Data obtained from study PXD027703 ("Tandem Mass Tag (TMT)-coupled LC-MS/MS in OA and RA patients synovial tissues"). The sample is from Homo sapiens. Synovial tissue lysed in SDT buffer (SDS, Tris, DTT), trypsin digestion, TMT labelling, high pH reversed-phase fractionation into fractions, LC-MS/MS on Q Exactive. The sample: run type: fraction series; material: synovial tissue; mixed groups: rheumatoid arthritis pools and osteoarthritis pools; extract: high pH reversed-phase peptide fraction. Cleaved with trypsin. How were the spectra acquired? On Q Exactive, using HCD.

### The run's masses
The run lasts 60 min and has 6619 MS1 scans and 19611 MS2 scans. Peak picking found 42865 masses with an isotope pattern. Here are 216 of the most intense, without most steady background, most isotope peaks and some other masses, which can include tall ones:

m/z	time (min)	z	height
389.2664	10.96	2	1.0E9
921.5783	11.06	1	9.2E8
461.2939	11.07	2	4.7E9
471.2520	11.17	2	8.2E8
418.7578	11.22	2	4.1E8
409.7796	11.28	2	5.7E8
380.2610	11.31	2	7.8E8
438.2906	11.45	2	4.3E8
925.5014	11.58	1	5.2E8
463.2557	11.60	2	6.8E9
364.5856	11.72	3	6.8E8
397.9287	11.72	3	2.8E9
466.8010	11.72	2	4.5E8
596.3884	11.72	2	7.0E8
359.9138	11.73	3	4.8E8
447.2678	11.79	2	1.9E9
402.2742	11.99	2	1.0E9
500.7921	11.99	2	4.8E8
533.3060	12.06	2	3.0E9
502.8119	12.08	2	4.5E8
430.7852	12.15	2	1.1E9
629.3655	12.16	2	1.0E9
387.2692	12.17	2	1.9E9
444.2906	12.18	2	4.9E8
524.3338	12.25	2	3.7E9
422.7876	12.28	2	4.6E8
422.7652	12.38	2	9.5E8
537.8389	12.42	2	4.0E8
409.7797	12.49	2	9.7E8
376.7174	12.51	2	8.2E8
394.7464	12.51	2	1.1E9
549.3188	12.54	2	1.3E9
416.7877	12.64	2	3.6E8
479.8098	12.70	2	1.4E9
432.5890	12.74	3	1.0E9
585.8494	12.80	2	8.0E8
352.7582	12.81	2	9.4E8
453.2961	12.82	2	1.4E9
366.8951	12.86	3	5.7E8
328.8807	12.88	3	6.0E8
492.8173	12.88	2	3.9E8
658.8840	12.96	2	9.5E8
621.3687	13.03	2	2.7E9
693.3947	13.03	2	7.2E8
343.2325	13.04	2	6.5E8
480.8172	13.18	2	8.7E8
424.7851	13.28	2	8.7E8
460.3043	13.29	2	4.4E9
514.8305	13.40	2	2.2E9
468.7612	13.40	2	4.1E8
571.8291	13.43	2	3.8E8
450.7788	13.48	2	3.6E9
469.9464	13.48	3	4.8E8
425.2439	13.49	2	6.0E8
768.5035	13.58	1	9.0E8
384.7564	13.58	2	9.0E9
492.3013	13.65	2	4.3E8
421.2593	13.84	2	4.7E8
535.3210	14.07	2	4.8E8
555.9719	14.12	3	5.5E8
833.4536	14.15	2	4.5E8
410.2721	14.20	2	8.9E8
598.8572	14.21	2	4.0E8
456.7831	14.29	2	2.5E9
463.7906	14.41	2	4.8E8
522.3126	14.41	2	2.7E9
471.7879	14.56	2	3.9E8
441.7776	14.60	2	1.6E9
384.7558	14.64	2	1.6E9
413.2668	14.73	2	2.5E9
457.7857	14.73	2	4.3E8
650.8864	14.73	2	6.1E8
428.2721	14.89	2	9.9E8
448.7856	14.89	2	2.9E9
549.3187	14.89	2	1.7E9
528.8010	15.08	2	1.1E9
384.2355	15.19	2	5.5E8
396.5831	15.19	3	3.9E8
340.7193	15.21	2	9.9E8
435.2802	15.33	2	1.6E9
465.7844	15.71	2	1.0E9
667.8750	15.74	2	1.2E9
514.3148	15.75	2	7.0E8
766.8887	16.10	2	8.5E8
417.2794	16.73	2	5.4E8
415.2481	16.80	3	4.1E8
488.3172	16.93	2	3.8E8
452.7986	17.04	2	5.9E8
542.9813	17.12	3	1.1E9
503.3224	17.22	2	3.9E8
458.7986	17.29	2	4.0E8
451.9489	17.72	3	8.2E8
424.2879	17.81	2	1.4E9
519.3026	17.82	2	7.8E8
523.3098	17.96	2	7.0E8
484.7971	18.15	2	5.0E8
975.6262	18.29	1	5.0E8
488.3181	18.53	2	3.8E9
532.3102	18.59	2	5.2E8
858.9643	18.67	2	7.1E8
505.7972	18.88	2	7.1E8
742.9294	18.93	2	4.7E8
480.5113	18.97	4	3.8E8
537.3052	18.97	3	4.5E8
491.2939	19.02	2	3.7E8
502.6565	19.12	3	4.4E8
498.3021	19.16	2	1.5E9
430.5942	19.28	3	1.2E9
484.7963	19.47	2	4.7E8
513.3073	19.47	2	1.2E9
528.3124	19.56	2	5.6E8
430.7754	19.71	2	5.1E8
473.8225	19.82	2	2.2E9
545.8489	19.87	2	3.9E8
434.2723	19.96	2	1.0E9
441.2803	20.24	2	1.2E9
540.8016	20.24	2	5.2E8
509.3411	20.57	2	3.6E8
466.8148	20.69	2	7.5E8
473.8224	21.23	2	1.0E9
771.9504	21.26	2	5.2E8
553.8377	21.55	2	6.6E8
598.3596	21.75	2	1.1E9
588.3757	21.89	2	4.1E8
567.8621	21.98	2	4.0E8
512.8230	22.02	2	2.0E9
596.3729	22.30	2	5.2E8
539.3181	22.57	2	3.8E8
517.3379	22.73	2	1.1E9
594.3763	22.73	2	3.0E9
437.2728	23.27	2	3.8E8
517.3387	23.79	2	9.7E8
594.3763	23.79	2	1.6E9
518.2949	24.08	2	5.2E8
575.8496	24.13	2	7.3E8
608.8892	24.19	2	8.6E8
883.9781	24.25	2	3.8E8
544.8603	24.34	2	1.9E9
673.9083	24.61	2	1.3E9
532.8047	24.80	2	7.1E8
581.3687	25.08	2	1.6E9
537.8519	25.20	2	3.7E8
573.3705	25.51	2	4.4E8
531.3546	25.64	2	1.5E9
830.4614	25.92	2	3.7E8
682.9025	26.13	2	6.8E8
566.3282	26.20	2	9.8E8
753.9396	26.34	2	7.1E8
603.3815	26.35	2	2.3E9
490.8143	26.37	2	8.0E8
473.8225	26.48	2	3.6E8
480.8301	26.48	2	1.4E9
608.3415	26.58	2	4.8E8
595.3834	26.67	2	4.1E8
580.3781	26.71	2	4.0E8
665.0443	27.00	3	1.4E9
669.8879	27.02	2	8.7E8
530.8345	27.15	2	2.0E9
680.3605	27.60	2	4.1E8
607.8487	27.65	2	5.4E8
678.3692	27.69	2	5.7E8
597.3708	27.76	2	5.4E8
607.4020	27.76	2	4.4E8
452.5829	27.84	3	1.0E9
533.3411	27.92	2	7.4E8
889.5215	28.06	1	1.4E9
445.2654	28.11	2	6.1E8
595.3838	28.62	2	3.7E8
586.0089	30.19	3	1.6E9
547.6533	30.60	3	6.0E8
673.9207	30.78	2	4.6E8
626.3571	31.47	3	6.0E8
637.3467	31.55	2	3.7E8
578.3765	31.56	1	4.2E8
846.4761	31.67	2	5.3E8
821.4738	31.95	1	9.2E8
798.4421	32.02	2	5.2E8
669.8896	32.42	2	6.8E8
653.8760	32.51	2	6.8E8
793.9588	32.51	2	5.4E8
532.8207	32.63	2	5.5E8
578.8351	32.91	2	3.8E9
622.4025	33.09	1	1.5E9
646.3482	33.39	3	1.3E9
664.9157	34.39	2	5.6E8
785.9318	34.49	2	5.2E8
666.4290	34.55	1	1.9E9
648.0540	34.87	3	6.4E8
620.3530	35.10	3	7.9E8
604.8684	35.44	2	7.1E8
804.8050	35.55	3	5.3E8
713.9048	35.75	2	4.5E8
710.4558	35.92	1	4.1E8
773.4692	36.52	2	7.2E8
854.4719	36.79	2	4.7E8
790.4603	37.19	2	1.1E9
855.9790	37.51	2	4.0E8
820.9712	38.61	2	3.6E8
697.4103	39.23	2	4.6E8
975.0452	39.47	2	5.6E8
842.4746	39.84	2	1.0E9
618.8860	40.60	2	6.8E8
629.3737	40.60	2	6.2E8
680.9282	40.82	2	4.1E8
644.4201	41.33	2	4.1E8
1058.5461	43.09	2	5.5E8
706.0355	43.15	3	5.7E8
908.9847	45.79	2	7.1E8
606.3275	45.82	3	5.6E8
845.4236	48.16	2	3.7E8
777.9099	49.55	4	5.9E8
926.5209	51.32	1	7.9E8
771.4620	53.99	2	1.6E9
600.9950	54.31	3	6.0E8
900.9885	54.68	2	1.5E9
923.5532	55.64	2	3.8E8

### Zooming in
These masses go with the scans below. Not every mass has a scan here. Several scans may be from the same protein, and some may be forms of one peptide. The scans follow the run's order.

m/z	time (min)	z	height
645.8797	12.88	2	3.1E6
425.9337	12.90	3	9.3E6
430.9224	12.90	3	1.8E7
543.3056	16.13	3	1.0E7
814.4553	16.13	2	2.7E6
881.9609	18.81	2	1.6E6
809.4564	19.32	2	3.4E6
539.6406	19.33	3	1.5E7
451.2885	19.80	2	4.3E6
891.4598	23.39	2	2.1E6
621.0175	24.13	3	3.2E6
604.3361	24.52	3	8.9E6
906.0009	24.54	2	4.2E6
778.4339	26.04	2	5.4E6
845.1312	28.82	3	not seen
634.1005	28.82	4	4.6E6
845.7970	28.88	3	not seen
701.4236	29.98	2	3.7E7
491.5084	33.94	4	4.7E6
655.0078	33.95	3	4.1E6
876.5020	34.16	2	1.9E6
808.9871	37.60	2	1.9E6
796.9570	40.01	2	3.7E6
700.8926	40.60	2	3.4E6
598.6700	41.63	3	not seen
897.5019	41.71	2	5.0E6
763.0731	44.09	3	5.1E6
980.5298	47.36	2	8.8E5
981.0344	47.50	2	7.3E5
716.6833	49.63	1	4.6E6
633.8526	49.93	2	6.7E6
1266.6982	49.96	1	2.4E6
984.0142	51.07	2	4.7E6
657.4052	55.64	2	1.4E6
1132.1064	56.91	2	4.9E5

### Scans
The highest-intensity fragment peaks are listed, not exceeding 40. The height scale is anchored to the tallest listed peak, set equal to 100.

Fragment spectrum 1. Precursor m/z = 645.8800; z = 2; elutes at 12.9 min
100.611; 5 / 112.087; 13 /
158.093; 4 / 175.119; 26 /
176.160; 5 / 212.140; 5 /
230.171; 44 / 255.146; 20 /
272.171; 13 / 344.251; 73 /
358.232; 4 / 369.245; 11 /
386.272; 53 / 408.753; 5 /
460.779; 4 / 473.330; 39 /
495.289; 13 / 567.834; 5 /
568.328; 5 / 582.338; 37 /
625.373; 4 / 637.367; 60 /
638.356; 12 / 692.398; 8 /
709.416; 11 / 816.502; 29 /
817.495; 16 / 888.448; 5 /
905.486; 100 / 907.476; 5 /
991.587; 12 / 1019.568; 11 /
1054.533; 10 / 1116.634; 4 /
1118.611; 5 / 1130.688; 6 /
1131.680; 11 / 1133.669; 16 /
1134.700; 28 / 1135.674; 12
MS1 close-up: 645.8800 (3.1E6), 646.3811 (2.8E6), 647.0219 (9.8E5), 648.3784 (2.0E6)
Putative peptide: [TMT6plex]-RPPEPAAAPR, probability 90%
From: Fibulin-2 (FBLN2, P98095)
Peak identities: 112.09 -> Imm-R-NH3, 158.09 -> y1-NH3, 175.12 -> y1, 230.17 -> whole tag, 255.15 -> y2-NH3, 272.17 -> y2, 386.27 -> b1, 582.34 -> y6, 637.37 -> p-NH3++, 692.40 -> b4-NH3, 709.42 -> b4, 888.45 -> y9-NH3, 905.49 -> y9, 991.59 -> a8, 1019.57 -> b8, 1116.63 -> b9

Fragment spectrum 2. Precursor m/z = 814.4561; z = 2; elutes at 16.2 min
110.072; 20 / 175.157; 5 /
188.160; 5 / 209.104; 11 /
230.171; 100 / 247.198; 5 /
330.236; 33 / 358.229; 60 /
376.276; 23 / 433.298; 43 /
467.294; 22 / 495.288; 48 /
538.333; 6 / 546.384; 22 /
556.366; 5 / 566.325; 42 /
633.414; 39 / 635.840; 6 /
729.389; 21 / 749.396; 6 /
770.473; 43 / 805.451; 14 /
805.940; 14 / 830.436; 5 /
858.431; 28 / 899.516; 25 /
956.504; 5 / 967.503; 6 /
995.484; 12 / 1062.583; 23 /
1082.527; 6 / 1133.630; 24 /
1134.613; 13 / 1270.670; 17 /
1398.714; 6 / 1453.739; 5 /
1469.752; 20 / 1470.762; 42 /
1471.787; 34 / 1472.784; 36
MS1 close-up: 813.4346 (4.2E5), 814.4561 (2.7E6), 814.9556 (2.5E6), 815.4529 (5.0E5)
Putative peptide: [TMT6plex]-QHAYEHSLGK[TMT6plex], probability 99%
From: Perilipin-3 (PLIN3, O60664)
Peak identities: 110.07 -> Imm-H, 209.10 -> HA internal, 230.17 -> whole tag, 330.24 -> a1, 358.23 -> b1, 376.28 -> y1, 433.30 -> y2, 467.29 -> a2, 495.29 -> b2, 538.33 -> a3, 546.38 -> y3, 566.33 -> b3, 633.41 -> y4, 635.84 -> y9++, 729.39 -> b4, 770.47 -> y5, 805.45 -> p-H2O++, 805.94 -> p-NH3++, 830.44 -> a5, 858.43 -> b5, 899.52 -> y6, 995.48 -> b6, 1062.58 -> y7, 1082.53 -> b7, 1270.67 -> y9

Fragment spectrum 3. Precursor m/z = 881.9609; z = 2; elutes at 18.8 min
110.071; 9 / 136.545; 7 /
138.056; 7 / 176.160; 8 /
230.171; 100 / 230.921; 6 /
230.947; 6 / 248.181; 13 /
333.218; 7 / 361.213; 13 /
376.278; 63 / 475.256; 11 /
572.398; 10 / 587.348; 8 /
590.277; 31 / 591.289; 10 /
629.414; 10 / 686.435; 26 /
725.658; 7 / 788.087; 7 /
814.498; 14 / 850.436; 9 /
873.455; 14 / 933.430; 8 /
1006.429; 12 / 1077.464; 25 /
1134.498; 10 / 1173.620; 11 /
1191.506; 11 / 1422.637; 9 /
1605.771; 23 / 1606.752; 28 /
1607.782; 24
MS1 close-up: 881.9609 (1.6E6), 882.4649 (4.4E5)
Putative peptide: [TMT6plex]-MNDSNSAGAGGPVK[TMT6plex], probability 99%
From: Ras-related protein Rab-8B (RAB8B, Q92930)
Peak identities: 230.17 -> whole tag, 333.22 -> a1, 361.21 -> b1, 376.28 -> y1, 475.26 -> b2, 572.40 -> y3, 590.28 -> b3, 629.41 -> y4, 686.44 -> y5, 814.50 -> y7, 873.46 -> p-NH3++, 1006.43 -> b8, 1077.46 -> b9, 1134.50 -> b10, 1173.62 -> y11, 1191.51 -> b11

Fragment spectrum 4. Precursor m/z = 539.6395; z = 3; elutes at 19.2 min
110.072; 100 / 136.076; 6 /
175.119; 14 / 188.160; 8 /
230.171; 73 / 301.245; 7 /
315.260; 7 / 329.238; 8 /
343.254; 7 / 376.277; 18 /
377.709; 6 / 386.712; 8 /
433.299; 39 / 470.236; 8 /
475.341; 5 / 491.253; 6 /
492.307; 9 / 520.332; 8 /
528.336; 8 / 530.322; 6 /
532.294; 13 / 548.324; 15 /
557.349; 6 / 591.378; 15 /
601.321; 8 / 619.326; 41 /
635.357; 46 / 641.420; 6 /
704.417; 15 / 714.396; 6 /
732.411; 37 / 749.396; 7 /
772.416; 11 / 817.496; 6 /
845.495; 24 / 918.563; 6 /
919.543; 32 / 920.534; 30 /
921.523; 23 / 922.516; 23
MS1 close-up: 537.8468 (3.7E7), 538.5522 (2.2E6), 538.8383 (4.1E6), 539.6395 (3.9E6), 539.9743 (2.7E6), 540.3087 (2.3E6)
Putative peptide: [TMT6plex]-SSQSLLHSDGK[TMT6plex], probability 99%
From: Immunoglobulin kappa variable 2D-29 (IGKV2D-29, A0A075B6S2) (or a close relative)
Peak identities: 110.07 -> Imm-H, 230.17 -> whole tag, 376.28 -> y1, 377.71 -> y5-H2O++, 386.71 -> y5++, 433.30 -> y2, 532.29 -> b3, 548.32 -> y3, 601.32 -> b4-H2O, 619.33 -> b4, 635.36 -> y4, 704.42 -> a5, 714.40 -> b5-H2O, 732.41 -> b5, 772.42 -> y5, 817.50 -> a6, 845.50 -> b6

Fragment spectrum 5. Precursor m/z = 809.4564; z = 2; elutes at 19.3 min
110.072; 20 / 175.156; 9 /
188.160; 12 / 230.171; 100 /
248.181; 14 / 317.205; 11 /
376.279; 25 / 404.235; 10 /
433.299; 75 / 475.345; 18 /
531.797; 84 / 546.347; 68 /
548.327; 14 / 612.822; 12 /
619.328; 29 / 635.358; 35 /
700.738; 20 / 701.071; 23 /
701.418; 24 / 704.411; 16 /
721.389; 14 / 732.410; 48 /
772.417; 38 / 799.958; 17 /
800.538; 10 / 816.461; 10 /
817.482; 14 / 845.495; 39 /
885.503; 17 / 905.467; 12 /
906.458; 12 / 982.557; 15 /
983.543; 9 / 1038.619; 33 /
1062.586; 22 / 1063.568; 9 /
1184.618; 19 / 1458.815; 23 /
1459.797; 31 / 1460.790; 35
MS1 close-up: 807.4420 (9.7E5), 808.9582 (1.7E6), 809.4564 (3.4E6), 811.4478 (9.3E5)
Putative peptide: [TMT6plex]-SSQSLLHSDGK[TMT6plex] via the M+1 peak, probability 99%
From: Immunoglobulin kappa variable 2D-29 (IGKV2D-29, A0A075B6S2) (or a close relative)
Peak identities: 110.07 -> Imm-H, 230.17 -> whole tag, 317.21 -> b1, 376.28 -> y1, 404.24 -> b2, 433.30 -> y2, 548.33 -> y3, 619.33 -> b4, 635.36 -> y4, 732.41 -> b5, 772.42 -> y5, 799.96 -> p-H2O++, 845.50 -> b6, 885.50 -> y6, 982.56 -> b7, 1184.62 -> b9

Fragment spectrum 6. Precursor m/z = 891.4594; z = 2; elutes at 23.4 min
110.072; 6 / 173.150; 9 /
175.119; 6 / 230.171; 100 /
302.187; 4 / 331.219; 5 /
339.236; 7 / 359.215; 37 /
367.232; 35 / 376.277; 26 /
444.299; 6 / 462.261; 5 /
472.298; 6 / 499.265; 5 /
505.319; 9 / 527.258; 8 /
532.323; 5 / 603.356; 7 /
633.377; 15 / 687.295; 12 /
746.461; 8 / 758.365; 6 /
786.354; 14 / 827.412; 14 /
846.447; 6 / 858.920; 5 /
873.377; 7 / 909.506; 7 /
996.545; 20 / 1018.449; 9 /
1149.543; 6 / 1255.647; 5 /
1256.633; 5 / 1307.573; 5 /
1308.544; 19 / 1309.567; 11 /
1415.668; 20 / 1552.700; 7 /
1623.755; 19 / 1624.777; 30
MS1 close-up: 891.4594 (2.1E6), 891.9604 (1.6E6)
Putative peptide: [TMT6plex]-HC[Carbamidomethyl]C[Carbamidomethyl]VSYLQEK[TMT6plex], probability 99%
From: Fibulin-2 (FBLN2, P98095)
Peak identities: 110.07 -> Imm-H, 230.17 -> whole tag, 339.24 -> a1, 367.23 -> b1, 376.28 -> y1, 499.27 -> a2, 505.32 -> y2, 527.26 -> b2, 633.38 -> y3, 687.30 -> b3, 746.46 -> y4, 758.37 -> a4, 786.35 -> b4, 873.38 -> b5, 996.55 -> y6, 1018.45 -> b6-H2O, 1149.54 -> b7, 1255.65 -> y8, 1415.67 -> y9

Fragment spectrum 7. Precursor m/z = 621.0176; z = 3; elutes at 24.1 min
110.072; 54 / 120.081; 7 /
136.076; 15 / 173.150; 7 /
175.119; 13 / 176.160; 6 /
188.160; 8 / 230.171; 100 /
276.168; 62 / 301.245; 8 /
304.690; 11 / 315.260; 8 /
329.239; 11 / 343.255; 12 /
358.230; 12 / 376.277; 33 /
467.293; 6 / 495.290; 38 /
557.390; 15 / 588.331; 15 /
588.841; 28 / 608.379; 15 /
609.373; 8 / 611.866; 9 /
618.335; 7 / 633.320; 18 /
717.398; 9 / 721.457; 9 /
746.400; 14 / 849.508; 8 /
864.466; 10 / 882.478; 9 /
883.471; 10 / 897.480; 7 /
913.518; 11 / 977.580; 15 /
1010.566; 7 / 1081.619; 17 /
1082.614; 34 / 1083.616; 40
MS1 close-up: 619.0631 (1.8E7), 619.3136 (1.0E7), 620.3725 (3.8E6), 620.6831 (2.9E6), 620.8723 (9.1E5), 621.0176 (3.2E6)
Putative peptide: [TMT6plex]-QHIIAGQHILEDTR via the M+1 peak, probability 99%
From: Stabilin-1 (STAB1, Q9NY15)
Peak identities: 110.07 -> Imm-H, 175.12 -> y1, 230.17 -> whole tag, 276.17 -> y2, 304.69 -> b3++, 358.23 -> b1, 467.29 -> a2, 495.29 -> b2, 608.38 -> b3, 633.32 -> y5, 721.46 -> b4, 746.40 -> y6, 849.51 -> b6, 883.47 -> y7, 977.58 -> b7

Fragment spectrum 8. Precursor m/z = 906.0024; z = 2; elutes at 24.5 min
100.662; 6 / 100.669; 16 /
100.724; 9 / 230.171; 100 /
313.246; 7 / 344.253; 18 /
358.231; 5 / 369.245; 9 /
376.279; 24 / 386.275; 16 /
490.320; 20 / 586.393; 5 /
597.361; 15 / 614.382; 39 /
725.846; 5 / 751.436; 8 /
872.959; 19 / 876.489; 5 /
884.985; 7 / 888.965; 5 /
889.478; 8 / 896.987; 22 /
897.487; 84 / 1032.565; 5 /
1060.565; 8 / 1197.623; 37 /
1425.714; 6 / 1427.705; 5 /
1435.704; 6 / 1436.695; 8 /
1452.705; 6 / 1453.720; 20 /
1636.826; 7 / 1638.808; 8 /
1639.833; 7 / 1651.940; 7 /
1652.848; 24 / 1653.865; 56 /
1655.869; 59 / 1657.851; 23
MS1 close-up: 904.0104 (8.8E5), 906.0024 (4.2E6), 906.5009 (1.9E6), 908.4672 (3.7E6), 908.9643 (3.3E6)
Putative peptide: [TMT6plex]-RVEPYGENFNK[TMT6plex], probability 98%
From: Apolipoprotein A-IV (APOA4, P06727)
Peak identities: 230.17 -> whole tag, 376.28 -> y1, 386.28 -> b1, 490.32 -> y2, 586.39 -> a3, 597.36 -> b3-NH3, 614.38 -> b3, 751.44 -> y4, 896.99 -> p-H2O++, 897.49 -> p-NH3++, 1032.57 -> a7, 1060.57 -> b7, 1197.62 -> y8, 1425.71 -> y10, 1435.70 -> b10, 1436.70 -> b10 13C

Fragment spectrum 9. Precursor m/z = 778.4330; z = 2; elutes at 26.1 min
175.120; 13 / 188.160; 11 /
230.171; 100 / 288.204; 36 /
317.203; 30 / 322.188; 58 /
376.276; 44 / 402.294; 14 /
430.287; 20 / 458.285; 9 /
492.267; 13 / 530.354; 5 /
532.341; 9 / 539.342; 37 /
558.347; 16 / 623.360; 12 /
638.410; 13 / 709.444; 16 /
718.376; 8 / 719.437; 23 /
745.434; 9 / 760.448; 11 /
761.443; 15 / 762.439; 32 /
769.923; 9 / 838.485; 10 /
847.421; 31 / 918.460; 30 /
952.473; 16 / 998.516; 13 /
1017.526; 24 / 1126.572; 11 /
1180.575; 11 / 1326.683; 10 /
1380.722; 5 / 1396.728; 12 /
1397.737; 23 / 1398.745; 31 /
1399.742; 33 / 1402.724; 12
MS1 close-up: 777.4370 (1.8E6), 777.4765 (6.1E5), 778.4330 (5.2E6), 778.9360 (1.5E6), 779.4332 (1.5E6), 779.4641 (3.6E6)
Putative peptide: [TMT6plex]-SLQC[Carbamidomethyl]EAVYK[TMT6plex], probability 99%
From: Integrin alpha-5 (ITGA5, P08648)
Peak identities: 230.17 -> whole tag, 317.20 -> b1, 376.28 -> y1, 402.29 -> a2, 430.29 -> b2, 530.35 -> a3, 539.34 -> y2, 558.35 -> b3, 638.41 -> y3, 709.44 -> y4, 718.38 -> b4, 769.92 -> p-NH3++, 838.49 -> y5, 847.42 -> b5, 918.46 -> b6, 998.52 -> y6, 1017.53 -> b7, 1126.57 -> y7, 1180.58 -> b8

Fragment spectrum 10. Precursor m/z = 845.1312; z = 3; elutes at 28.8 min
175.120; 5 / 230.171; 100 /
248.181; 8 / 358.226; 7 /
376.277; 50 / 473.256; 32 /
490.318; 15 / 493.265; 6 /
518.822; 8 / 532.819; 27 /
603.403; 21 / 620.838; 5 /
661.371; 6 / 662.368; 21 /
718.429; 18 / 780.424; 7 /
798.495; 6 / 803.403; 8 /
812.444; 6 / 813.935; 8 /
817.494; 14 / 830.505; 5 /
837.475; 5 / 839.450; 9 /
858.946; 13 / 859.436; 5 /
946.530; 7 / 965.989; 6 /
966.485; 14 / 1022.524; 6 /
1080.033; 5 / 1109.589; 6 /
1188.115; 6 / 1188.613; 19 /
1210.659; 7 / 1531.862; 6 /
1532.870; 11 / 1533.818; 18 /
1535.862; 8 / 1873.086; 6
Putative peptide: [TMT6plex]-AGDK[TMT6plex]PHMQTYEVDLNK[TMT6plex], probability 99%
From: Succinate dehydrogenase [ubiquinone] iron-sulfur subunit, mitochondrial (SDHB, P21912)
Peak identities: 230.17 -> whole tag, 358.23 -> b2, 376.28 -> y1, 473.26 -> b3, 490.32 -> y2, 532.82 -> b6++, 603.40 -> y3, 662.37 -> b8++, 718.43 -> y4, 817.49 -> y5, 830.51 -> b4, 839.45 -> p-NH3+++, 858.95 -> b11++, 946.53 -> y6, 965.99 -> b13++, 1022.52 -> b14++, 1109.59 -> y7, 1210.66 -> y8

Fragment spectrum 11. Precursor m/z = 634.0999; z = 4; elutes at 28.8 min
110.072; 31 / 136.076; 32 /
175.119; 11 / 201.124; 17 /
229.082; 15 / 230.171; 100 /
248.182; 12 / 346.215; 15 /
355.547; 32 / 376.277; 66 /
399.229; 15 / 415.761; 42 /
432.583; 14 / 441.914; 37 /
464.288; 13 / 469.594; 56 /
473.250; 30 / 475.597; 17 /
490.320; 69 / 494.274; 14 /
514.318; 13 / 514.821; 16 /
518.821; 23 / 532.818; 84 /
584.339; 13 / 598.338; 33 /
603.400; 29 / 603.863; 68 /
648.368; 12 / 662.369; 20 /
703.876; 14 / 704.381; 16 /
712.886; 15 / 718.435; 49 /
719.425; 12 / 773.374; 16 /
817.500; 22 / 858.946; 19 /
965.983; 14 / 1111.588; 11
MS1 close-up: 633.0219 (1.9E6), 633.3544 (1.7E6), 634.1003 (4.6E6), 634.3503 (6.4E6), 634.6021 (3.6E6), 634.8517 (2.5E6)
The same neutral mass as scan 10, in a different charge state and at about the same time. Recurring here: that scan's b6++, b8++, b11++, y1, y2, y3, y4 and y5.
Putative peptide: [TMT6plex]-AGDK[TMT6plex]PHMQTYEVDLNK[TMT6plex], probability 99%
From: Succinate dehydrogenase [ubiquinone] iron-sulfur subunit, mitochondrial (SDHB, P21912)
Peak identities: 110.07 -> Imm-H, 136.08 -> Imm-Y, 230.17 -> whole tag, 355.55 -> b6+++, 376.28 -> y1, 399.23 -> b7+++, 415.76 -> b4++, 441.91 -> b8+++, 464.29 -> b5++, 475.60 -> b9+++, 490.32 -> y2, 532.82 -> b6++, 598.34 -> b7++, 603.40 -> y3, 662.37 -> b8++, 704.38 -> b9-NH3++, 712.89 -> b9++, 718.44 -> y4, 817.50 -> y5, 858.95 -> b11++

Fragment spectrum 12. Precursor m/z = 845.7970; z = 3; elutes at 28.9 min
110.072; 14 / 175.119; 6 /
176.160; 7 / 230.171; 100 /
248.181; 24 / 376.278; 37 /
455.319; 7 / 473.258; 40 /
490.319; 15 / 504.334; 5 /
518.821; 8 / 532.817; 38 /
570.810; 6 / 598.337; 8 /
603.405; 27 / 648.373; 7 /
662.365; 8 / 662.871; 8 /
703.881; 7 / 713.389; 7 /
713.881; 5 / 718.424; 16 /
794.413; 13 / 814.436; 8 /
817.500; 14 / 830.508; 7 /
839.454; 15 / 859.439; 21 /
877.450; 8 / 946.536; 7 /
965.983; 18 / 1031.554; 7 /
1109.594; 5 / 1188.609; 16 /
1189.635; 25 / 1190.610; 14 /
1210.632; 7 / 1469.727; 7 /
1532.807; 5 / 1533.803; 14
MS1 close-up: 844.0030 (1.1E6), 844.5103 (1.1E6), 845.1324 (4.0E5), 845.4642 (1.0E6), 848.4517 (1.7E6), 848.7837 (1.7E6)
Putative peptide: [TMT6plex]-AGDK[TMT6plex]PHMQTYEVDLNK[TMT6plex] via the M+2 peak, probability 99%
From: Succinate dehydrogenase [ubiquinone] iron-sulfur subunit, mitochondrial (SDHB, P21912)
Peak identities: 110.07 -> Imm-H, 230.17 -> whole tag, 376.28 -> y1, 455.32 -> K[TMT6plex]P internal, 473.26 -> b3, 490.32 -> y2, 532.82 -> b6++, 598.34 -> b7++, 603.41 -> y3, 662.37 -> b8++, 662.87 -> b8++ 13C, 703.88 -> b9-H2O++, 718.42 -> y4, 794.41 -> b10++, 817.50 -> y5, 830.51 -> b4, 839.45 -> p-NH3+++, 946.54 -> y6, 965.98 -> b13++, 1109.59 -> y7, 1210.63 -> y8, 1469.73 -> y10

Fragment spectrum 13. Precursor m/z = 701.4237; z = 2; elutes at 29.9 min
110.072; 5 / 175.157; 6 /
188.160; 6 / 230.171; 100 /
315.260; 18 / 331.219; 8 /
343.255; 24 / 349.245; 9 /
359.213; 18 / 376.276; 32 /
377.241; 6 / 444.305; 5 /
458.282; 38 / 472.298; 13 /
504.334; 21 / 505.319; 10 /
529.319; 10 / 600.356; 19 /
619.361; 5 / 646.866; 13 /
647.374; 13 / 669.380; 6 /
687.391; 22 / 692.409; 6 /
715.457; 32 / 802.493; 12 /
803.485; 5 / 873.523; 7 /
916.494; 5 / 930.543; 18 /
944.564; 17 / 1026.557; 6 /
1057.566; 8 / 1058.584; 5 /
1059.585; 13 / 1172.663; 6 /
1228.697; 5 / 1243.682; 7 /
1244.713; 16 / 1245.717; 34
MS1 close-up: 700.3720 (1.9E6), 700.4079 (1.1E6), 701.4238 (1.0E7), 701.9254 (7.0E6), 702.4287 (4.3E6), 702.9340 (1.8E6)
Putative peptide: [TMT6plex]-IDAASPLEK[TMT6plex], probability 99%
From: Alcohol dehydrogenase 1A (ADH1A, P07327) (or a close relative)
Peak identities: 230.17 -> whole tag, 315.26 -> a1, 343.26 -> b1, 376.28 -> y1, 458.28 -> b2, 505.32 -> y2, 529.32 -> b3, 600.36 -> b4, 669.38 -> b5-H2O, 687.39 -> b5, 715.46 -> y4, 802.49 -> y5, 873.52 -> y6, 944.56 -> y7, 1059.59 -> y8

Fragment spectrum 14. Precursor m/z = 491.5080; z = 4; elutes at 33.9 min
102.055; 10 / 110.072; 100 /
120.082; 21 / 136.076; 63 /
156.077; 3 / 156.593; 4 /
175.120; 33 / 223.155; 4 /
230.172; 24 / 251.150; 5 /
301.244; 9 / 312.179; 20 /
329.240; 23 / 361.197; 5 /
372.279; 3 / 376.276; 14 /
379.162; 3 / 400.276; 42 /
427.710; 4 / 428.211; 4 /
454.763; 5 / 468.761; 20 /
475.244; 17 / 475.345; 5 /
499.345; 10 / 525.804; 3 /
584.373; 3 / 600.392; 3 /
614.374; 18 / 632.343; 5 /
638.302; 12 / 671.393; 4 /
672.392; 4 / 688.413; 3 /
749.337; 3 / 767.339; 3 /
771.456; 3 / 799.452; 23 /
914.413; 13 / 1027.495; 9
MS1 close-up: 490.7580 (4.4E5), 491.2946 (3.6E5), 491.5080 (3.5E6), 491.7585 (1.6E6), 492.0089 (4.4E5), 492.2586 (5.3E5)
Putative peptide: [TMT6plex]-VAVDGQHLFEYYHR, probability 99%
From: Galectin-9 (LGALS9, O00182)
Peak identities: 102.06 -> Imm-E, 110.07 -> Imm-H, 120.08 -> Imm-F, 136.08 -> Imm-Y, 156.59 -> y2++, 175.12 -> y1, 223.16 -> HL-CO internal, 230.17 -> whole tag, 251.15 -> HL internal, 301.24 -> a1, 312.18 -> y2, 329.24 -> b1, 372.28 -> a2, 400.28 -> b2, 468.76 -> b7++, 475.24 -> y3, 499.35 -> b3, 614.37 -> b4, 638.30 -> y4, 671.39 -> b5, 749.34 -> y5-H2O, 767.34 -> y5, 771.46 -> a6, 799.45 -> b6, 914.41 -> y6, 1027.50 -> y7

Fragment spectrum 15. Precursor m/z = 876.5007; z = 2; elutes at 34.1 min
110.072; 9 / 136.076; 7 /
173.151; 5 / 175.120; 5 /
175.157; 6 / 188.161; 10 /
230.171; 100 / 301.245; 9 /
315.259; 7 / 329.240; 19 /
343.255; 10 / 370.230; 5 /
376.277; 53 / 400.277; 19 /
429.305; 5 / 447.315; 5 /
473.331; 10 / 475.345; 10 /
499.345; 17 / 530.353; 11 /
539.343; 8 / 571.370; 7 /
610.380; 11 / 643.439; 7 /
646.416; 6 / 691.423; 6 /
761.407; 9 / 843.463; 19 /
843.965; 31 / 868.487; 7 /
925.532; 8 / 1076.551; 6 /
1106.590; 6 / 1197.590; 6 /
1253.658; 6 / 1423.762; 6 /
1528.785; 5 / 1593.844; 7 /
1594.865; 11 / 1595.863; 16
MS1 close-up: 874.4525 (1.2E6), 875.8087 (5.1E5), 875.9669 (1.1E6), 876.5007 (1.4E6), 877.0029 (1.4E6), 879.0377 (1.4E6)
Putative peptide: [TMT6plex]-VAVFTENASEVK[TMT6plex], probability 99%
From: Large ribosomal subunit protein uL1m (MRPL1, Q9BYD6)
Peak identities: 230.17 -> whole tag, 301.25 -> a1, 329.24 -> b1, 376.28 -> y1, 400.28 -> b2, 475.35 -> y2, 499.35 -> b3, 646.42 -> b4, 691.42 -> y4, 1106.59 -> y8, 1253.66 -> y9, 1423.76 -> y11

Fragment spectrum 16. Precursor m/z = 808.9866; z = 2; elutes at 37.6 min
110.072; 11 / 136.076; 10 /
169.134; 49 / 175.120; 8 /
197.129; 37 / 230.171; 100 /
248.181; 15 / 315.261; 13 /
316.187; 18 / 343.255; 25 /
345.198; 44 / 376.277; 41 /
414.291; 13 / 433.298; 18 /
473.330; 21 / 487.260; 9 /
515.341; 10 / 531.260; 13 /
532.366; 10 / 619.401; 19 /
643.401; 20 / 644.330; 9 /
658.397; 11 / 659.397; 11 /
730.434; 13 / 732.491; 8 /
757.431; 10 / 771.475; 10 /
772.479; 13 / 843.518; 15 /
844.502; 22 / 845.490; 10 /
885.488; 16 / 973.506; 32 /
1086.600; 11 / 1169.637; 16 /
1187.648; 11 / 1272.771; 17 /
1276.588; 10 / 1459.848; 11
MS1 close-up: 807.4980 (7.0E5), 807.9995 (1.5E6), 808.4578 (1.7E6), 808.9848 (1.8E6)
Putative peptide: [TMT6plex]-N[Deamidated]GEILQISVGK[TMT6plex], probability 99%
From: Thioredoxin-related transmembrane protein 4 (TMX4, Q9H1E5)
Peak identities: 230.17 -> whole tag, 345.20 -> b1, 376.28 -> y1, 433.30 -> y2, 515.34 -> y3-NH3, 531.26 -> b3, 532.37 -> y3, 619.40 -> y4, 732.49 -> y5, 757.43 -> b5, 843.52 -> y6-NH3, 885.49 -> b6, 1272.77 -> y10

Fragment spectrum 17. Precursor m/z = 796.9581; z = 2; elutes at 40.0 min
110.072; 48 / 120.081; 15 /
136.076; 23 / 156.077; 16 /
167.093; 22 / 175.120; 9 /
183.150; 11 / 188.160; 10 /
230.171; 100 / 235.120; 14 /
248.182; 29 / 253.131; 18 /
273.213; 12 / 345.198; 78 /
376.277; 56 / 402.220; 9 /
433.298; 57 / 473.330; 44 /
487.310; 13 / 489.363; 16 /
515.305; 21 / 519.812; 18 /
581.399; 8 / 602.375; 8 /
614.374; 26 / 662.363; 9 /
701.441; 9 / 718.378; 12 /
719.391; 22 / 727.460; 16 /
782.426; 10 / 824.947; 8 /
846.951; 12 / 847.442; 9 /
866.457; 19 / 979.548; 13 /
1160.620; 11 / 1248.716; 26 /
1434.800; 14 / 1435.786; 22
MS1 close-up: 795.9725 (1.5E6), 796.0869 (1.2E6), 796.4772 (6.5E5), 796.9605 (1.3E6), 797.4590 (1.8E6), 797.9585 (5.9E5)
Putative peptide: [TMT6plex]-N[Deamidated]GLVLFGNDGK[TMT6plex], probability 99%
From: Mitochondrial 10-formyltetrahydrofolate dehydrogenase (ALDH1L2, Q3SY69)
Peak identities: 120.08 -> Imm-F, 230.17 -> whole tag, 345.20 -> b1, 376.28 -> y1, 402.22 -> b2, 433.30 -> y2, 487.31 -> a3, 515.31 -> b3, 614.37 -> b4, 662.36 -> y4, 719.39 -> y5, 727.46 -> b5, 866.46 -> y6, 979.55 -> y7, 1160.62 -> b9, 1248.72 -> y10

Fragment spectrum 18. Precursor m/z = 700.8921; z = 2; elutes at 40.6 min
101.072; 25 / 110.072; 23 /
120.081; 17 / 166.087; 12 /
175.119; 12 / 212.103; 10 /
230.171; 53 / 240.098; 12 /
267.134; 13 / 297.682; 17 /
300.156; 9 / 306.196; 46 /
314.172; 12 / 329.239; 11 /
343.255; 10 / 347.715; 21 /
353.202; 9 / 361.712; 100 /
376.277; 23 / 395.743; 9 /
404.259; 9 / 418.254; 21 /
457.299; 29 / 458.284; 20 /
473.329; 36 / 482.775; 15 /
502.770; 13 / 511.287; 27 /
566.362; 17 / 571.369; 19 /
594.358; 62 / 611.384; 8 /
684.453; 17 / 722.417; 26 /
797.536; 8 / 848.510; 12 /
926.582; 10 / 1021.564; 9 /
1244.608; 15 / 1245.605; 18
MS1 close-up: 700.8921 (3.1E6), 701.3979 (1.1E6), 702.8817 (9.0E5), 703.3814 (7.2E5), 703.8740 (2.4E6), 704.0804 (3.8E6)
Putative peptide: [TMT6plex]-LNHQLEGLTF, probability 99%
From: Apolipoprotein A-IV (APOA4, P06727)
Peak identities: 101.07 -> Imm-Q, 110.07 -> Imm-H, 120.08 -> Imm-F, 166.09 -> y1, 230.17 -> whole tag, 267.13 -> y2, 300.16 -> LEG internal, 343.26 -> b1, 418.25 -> b5++, 457.30 -> b2, 482.78 -> b6++, 502.77 -> b7-NH3++, 511.29 -> b7++, 566.36 -> a3, 594.36 -> b3, 722.42 -> b4, 1021.56 -> b7

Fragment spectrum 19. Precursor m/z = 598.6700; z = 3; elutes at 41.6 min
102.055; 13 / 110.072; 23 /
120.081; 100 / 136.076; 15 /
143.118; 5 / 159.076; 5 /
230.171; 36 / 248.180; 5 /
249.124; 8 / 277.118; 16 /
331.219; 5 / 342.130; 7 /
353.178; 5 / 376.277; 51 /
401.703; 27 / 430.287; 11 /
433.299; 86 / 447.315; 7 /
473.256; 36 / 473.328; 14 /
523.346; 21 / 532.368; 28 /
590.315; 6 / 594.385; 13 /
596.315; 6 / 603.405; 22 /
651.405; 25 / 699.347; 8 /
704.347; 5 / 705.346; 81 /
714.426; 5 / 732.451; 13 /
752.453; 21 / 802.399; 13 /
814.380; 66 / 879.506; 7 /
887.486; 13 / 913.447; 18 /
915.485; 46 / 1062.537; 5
Putative peptide: [TMT6plex]-TVC[Carbamidomethyl]DPLFEAVGK[TMT6plex], probability 99%
From: Caveolin-1 (CAV1, Q03135)
Peak identities: 102.06 -> Imm-E, 120.08 -> Imm-F, 230.17 -> whole tag, 249.12 -> FE-CO internal, 277.12 -> FE internal, 331.22 -> b1, 376.28 -> y1, 430.29 -> b2, 433.30 -> y2, 532.37 -> y3, 590.32 -> b3, 603.41 -> y4, 705.35 -> b4, 732.45 -> y5, 802.40 -> b5, 887.49 -> a6, 915.49 -> b6

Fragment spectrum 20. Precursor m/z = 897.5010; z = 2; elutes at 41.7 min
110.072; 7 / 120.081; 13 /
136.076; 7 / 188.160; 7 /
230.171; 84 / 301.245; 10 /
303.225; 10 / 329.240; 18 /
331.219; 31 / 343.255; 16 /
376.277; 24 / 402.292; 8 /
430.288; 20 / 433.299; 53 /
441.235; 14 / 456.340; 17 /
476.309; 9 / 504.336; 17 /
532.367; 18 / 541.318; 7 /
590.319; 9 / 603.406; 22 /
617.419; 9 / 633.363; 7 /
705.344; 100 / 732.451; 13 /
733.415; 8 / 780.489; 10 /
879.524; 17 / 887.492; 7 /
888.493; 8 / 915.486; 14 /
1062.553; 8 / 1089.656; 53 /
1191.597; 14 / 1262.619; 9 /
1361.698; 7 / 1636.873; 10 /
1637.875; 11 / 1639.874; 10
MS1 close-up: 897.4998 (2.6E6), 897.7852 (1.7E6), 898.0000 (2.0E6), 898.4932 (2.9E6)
The same neutral mass as scan 19, in a different charge state and at about the same time. The peaks in common include scan 19's b3, b4, b6, y1, y2, y3, y4 and y5.
Putative peptide: [TMT6plex]-TVC[Carbamidomethyl]DPLFEAVGK[TMT6plex], probability 99%
From: Caveolin-1 (CAV1, Q03135)
Peak identities: 120.08 -> Imm-F, 230.17 -> whole tag, 303.23 -> a1, 331.22 -> b1, 376.28 -> y1, 402.29 -> a2, 430.29 -> b2, 433.30 -> y2, 532.37 -> y3, 590.32 -> b3, 603.41 -> y4, 705.34 -> b4, 732.45 -> y5, 879.52 -> y6, 887.49 -> a6, 888.49 -> p-H2O++, 915.49 -> b6, 1062.55 -> b7, 1089.66 -> y8, 1191.60 -> b8, 1361.70 -> b10

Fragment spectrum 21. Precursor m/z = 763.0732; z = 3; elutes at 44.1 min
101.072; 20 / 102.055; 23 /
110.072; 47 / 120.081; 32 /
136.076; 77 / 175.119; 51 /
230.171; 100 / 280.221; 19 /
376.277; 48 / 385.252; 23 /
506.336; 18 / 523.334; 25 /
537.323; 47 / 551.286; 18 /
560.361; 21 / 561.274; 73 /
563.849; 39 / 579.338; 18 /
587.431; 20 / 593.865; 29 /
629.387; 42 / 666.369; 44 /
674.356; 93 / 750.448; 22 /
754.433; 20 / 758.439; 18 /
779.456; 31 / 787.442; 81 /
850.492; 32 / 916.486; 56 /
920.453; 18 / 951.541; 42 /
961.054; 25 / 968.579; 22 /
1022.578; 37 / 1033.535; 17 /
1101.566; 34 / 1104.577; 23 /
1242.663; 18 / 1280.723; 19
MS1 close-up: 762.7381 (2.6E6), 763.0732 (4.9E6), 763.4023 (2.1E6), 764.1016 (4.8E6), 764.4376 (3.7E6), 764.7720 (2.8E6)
Putative peptide: [TMT6plex]-SEDLLEQGYATALSGHPLR via the M+1 peak, probability 99%
From: Stabilin-1 (STAB1, Q9NY15)
Peak identities: 101.07 -> Imm-Q, 102.06 -> Imm-E, 110.07 -> Imm-H, 136.08 -> Imm-Y, 175.12 -> y1, 230.17 -> whole tag, 561.27 -> b3, 579.34 -> y5, 666.37 -> y6, 674.36 -> b4, 779.46 -> y7, 787.44 -> b5, 850.49 -> y8, 916.49 -> b6, 951.54 -> y9, 1022.58 -> y10, 1101.57 -> b8, 1242.66 -> y12

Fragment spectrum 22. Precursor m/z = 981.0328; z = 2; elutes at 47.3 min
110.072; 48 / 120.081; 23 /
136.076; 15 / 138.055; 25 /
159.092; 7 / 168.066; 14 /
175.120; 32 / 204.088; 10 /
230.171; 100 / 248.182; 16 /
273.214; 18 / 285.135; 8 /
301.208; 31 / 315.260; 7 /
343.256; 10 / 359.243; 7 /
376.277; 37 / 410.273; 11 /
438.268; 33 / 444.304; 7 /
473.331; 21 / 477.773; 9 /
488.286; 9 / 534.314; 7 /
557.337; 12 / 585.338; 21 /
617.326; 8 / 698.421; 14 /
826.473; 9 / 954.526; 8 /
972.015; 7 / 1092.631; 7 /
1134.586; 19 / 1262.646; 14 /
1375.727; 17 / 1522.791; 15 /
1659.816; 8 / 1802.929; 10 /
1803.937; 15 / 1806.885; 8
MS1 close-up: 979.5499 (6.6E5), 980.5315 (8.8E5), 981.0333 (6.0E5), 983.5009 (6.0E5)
Putative peptide: [TMT6plex]-AHFLQGALFEEELAR via the M+1 peak, probability 99%
From: Stabilin-1 (STAB1, Q9NY15)
Peak identities: 110.07 -> Imm-H, 120.08 -> Imm-F, 175.12 -> y1, 230.17 -> whole tag, 273.21 -> a1, 285.14 -> HF internal, 301.21 -> b1, 359.24 -> y3, 410.27 -> a2, 438.27 -> b2, 477.77 -> b7++, 488.29 -> y4, 534.31 -> b8++, 557.34 -> a3, 585.34 -> b3, 617.33 -> y5, 698.42 -> b4, 826.47 -> b5, 954.53 -> b7, 972.02 -> p-NH3++, 1134.59 -> y10, 1262.65 -> y11, 1375.73 -> y12, 1522.79 -> y13

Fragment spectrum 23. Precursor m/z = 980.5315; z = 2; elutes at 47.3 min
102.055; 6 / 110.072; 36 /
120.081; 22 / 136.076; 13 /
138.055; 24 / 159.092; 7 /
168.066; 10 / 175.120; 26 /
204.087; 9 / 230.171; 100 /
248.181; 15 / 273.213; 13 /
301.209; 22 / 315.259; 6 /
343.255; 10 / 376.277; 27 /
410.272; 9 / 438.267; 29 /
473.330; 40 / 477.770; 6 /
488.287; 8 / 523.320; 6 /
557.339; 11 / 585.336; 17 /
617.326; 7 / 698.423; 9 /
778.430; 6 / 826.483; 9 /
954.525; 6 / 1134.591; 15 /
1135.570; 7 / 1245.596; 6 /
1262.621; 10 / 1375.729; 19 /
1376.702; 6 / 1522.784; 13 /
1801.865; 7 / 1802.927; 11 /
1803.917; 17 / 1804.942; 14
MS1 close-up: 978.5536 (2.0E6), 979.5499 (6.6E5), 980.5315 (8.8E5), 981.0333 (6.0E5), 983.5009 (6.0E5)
Putative peptide: [TMT6plex]-AHFLQGALFEEELAR, probability 99%
From: Stabilin-1 (STAB1, Q9NY15)
Peak identities: 102.06 -> Imm-E, 110.07 -> Imm-H, 120.08 -> Imm-F, 175.12 -> y1, 230.17 -> whole tag, 273.21 -> a1, 301.21 -> b1, 410.27 -> a2, 438.27 -> b2, 477.77 -> b7++, 488.29 -> y4, 557.34 -> a3, 585.34 -> b3, 617.33 -> y5, 698.42 -> b4, 826.48 -> b5, 954.53 -> b7, 1134.59 -> y10, 1245.60 -> y11-NH3, 1262.62 -> y11, 1375.73 -> y12, 1522.78 -> y13

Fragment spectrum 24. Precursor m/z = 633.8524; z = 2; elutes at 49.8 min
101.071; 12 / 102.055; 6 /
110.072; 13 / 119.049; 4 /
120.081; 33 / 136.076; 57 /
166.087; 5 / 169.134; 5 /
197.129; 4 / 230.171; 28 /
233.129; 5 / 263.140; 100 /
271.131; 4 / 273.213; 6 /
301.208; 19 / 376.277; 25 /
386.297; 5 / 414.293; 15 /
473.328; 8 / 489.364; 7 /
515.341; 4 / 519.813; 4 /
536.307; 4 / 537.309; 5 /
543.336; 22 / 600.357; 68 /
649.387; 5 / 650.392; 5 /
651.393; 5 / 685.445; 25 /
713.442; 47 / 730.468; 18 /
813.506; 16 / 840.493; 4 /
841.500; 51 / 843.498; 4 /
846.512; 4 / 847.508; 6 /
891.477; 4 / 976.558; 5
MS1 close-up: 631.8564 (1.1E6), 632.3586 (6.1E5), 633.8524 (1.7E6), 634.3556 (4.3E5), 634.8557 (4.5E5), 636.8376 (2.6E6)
Putative peptide: [TMT6plex]-ALEGLQYPF, probability 99%
From: Nidogen-1 (NID1, P14543)
Peak identities: 101.07 -> Imm-Q, 102.06 -> Imm-E, 120.08 -> Imm-F, 136.08 -> Imm-Y, 166.09 -> y1, 230.17 -> whole tag, 263.14 -> y2, 273.21 -> a1, 301.21 -> b1, 386.30 -> a2, 414.29 -> b2, 515.34 -> a3, 543.34 -> b3, 600.36 -> b4, 685.45 -> a5, 713.44 -> b5, 813.51 -> a6, 841.50 -> b6

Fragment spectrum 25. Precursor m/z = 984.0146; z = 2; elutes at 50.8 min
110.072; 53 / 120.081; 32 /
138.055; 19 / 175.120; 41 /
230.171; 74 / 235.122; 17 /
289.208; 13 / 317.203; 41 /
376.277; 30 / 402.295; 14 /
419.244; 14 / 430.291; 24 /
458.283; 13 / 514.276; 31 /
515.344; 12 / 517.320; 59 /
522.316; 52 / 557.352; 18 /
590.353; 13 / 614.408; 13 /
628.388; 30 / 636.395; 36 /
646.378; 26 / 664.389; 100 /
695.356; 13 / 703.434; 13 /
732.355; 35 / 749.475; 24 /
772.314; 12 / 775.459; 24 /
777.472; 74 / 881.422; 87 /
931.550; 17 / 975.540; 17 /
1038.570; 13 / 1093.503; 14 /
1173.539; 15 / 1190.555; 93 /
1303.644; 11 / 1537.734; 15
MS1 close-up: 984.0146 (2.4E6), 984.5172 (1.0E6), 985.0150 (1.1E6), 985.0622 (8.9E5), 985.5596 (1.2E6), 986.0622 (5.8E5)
Putative peptide: [TMT6plex]-SISFIPPDGEFELMR, probability 99%
From: AP-2 complex subunit mu (AP2M1, Q96CW1)
Peak identities: 120.08 -> Imm-F, 175.12 -> y1, 230.17 -> whole tag, 289.21 -> a1, 317.20 -> b1, 402.30 -> a2, 419.24 -> y3, 430.29 -> b2, 517.32 -> b3, 636.40 -> a4, 646.38 -> b4-H2O, 664.39 -> b4, 695.36 -> y5, 749.48 -> a5, 777.47 -> b5, 881.42 -> y7, 1093.50 -> y9, 1190.56 -> y10, 1303.64 -> y11, 1537.73 -> y13

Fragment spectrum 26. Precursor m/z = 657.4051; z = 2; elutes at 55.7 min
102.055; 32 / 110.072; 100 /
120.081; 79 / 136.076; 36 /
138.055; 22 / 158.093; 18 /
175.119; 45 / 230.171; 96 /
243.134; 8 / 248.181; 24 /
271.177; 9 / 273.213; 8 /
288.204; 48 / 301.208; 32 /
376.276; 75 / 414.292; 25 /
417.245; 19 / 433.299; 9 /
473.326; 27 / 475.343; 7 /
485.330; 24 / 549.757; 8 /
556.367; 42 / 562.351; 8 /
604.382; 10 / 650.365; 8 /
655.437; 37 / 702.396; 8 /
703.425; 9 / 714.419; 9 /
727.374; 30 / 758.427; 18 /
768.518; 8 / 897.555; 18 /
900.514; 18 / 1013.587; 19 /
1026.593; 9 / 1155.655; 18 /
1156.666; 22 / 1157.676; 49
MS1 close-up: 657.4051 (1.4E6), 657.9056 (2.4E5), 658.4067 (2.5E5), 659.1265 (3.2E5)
Putative peptide: [TMT6plex]-ALAAVLEELR, probability 99%
From: Pentraxin-related protein PTX3 (PTX3, P26022)
Peak identities: 102.06 -> Imm-E, 158.09 -> y1-NH3, 175.12 -> y1, 230.17 -> whole tag, 271.18 -> y2-NH3, 273.21 -> a1, 288.20 -> y2, 301.21 -> b1, 414.29 -> b2, 417.25 -> y3, 485.33 -> b3, 556.37 -> b4, 655.44 -> b5, 768.52 -> b6, 897.56 -> b7, 900.51 -> y8, 1013.59 -> y9, 1026.59 -> b8

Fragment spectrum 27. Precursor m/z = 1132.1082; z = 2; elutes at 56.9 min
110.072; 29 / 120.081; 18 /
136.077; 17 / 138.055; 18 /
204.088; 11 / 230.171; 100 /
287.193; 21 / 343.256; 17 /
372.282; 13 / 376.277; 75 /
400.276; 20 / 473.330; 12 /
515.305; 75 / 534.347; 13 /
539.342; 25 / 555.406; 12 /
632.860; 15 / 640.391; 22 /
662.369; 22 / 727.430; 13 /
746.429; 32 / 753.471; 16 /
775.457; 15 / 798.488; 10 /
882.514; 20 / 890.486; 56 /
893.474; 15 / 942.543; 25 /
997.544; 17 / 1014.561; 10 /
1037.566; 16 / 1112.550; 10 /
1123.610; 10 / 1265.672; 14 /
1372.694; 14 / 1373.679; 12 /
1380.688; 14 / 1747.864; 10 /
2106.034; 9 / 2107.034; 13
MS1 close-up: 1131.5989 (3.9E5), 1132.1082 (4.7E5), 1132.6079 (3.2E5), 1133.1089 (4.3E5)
Putative peptide: [TMT6plex]-GLDFLDFLDDELTYK[TMT6plex] via the M+1 peak, probability 99%
From: Stabilin-1 (STAB1, Q9NY15)
Peak identities: 120.08 -> Imm-F, 136.08 -> Imm-Y, 230.17 -> whole tag, 287.19 -> b1, 372.28 -> a2, 376.28 -> y1, 400.28 -> b2, 515.31 -> b3, 539.34 -> y2, 640.39 -> y3, 662.37 -> b4, 753.47 -> y4, 775.46 -> b5, 882.51 -> y5, 890.49 -> b6, 997.54 -> y6, 1037.57 -> b7, 1265.67 -> b9, 1380.69 -> b10

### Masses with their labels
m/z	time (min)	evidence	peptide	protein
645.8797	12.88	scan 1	[TMT6plex]-RPPEPAAAPR	FBLN2
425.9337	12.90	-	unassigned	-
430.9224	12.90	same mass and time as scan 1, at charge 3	[TMT6plex]-RPPEPAAAPR	FBLN2
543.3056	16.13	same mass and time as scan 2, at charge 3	[TMT6plex]-QHAYEHSLGK[TMT6plex]	PLIN3
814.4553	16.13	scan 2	[TMT6plex]-QHAYEHSLGK[TMT6plex]	PLIN3
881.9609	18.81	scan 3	[TMT6plex]-MNDSNSAGAGGPVK[TMT6plex]	RAB8B
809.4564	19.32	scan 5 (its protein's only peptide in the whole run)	[TMT6plex]-SSQSLLHSDGK[TMT6plex] via the M+1 peak	IGKV2D-29 (or a close relative) (rests on one peptide)
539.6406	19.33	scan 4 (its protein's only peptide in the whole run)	[TMT6plex]-SSQSLLHSDGK[TMT6plex]	IGKV2D-29 (or a close relative) (rests on one peptide)
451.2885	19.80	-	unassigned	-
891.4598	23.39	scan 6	[TMT6plex]-HC[Carbamidomethyl]C[Carbamidomethyl]VSYLQEK[TMT6plex]	FBLN2
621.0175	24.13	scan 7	[TMT6plex]-QHIIAGQHILEDTR via the M+1 peak	STAB1
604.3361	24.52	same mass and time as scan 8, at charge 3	[TMT6plex]-RVEPYGENFNK[TMT6plex]	APOA4
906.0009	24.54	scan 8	[TMT6plex]-RVEPYGENFNK[TMT6plex]	APOA4
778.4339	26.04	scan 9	[TMT6plex]-SLQC[Carbamidomethyl]EAVYK[TMT6plex]	ITGA5
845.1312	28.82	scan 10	[TMT6plex]-AGDK[TMT6plex]PHMQTYEVDLNK[TMT6plex]	SDHB
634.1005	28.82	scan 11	[TMT6plex]-AGDK[TMT6plex]PHMQTYEVDLNK[TMT6plex]	SDHB
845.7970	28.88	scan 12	[TMT6plex]-AGDK[TMT6plex]PHMQTYEVDLNK[TMT6plex] via the M+2 peak	SDHB
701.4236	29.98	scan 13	[TMT6plex]-IDAASPLEK[TMT6plex]	ADH1A (or a close relative)
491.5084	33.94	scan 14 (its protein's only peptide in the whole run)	[TMT6plex]-VAVDGQHLFEYYHR	LGALS9 (rests on one peptide)
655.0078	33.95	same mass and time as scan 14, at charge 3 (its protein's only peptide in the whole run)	[TMT6plex]-VAVDGQHLFEYYHR	LGALS9 (rests on one peptide)
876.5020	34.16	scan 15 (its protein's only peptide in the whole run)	[TMT6plex]-VAVFTENASEVK[TMT6plex]	MRPL1 (rests on one peptide)
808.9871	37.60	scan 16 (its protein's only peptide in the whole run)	[TMT6plex]-N[Deamidated]GEILQISVGK[TMT6plex]	TMX4 (rests on one peptide)
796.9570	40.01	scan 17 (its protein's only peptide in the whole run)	[TMT6plex]-N[Deamidated]GLVLFGNDGK[TMT6plex]	ALDH1L2 (rests on one peptide)
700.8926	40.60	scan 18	[TMT6plex]-LNHQLEGLTF	APOA4
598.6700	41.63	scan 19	[TMT6plex]-TVC[Carbamidomethyl]DPLFEAVGK[TMT6plex]	CAV1
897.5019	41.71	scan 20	[TMT6plex]-TVC[Carbamidomethyl]DPLFEAVGK[TMT6plex]	CAV1
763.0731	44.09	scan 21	[TMT6plex]-SEDLLEQGYATALSGHPLR via the M+1 peak	STAB1
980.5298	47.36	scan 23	[TMT6plex]-AHFLQGALFEEELAR	STAB1
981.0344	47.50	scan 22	[TMT6plex]-AHFLQGALFEEELAR via the M+1 peak	STAB1
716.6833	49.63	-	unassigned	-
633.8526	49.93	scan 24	[TMT6plex]-ALEGLQYPF	NID1
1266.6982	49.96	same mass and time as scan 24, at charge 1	[TMT6plex]-ALEGLQYPF	NID1
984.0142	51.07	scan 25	[TMT6plex]-SISFIPPDGEFELMR	AP2M1
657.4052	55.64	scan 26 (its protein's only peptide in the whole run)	[TMT6plex]-ALAAVLEELR	PTX3 (rests on one peptide)
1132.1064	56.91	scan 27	[TMT6plex]-GLDFLDFLDDELTYK[TMT6plex] via the M+1 peak	STAB1

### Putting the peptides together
- Scans 1 and 6: 2 peptides of Fibulin-2 (FBLN2, P98095). These scans cover residues 478-487 and 566-575 of its 1184 residues.
- Scans 7, 21, 22, 23 and 27: 4 peptides of Stabilin-1 (STAB1, Q9NY15). These scans cover residues 423-436, 1054-1068, 1655-1673 and 2352-2366 of its 2570 residues.
- Scans 8 and 18: 2 peptides of Apolipoprotein A-IV (APOA4, P06727). These scans cover residues 234-243 and 306-316 of its 396 residues.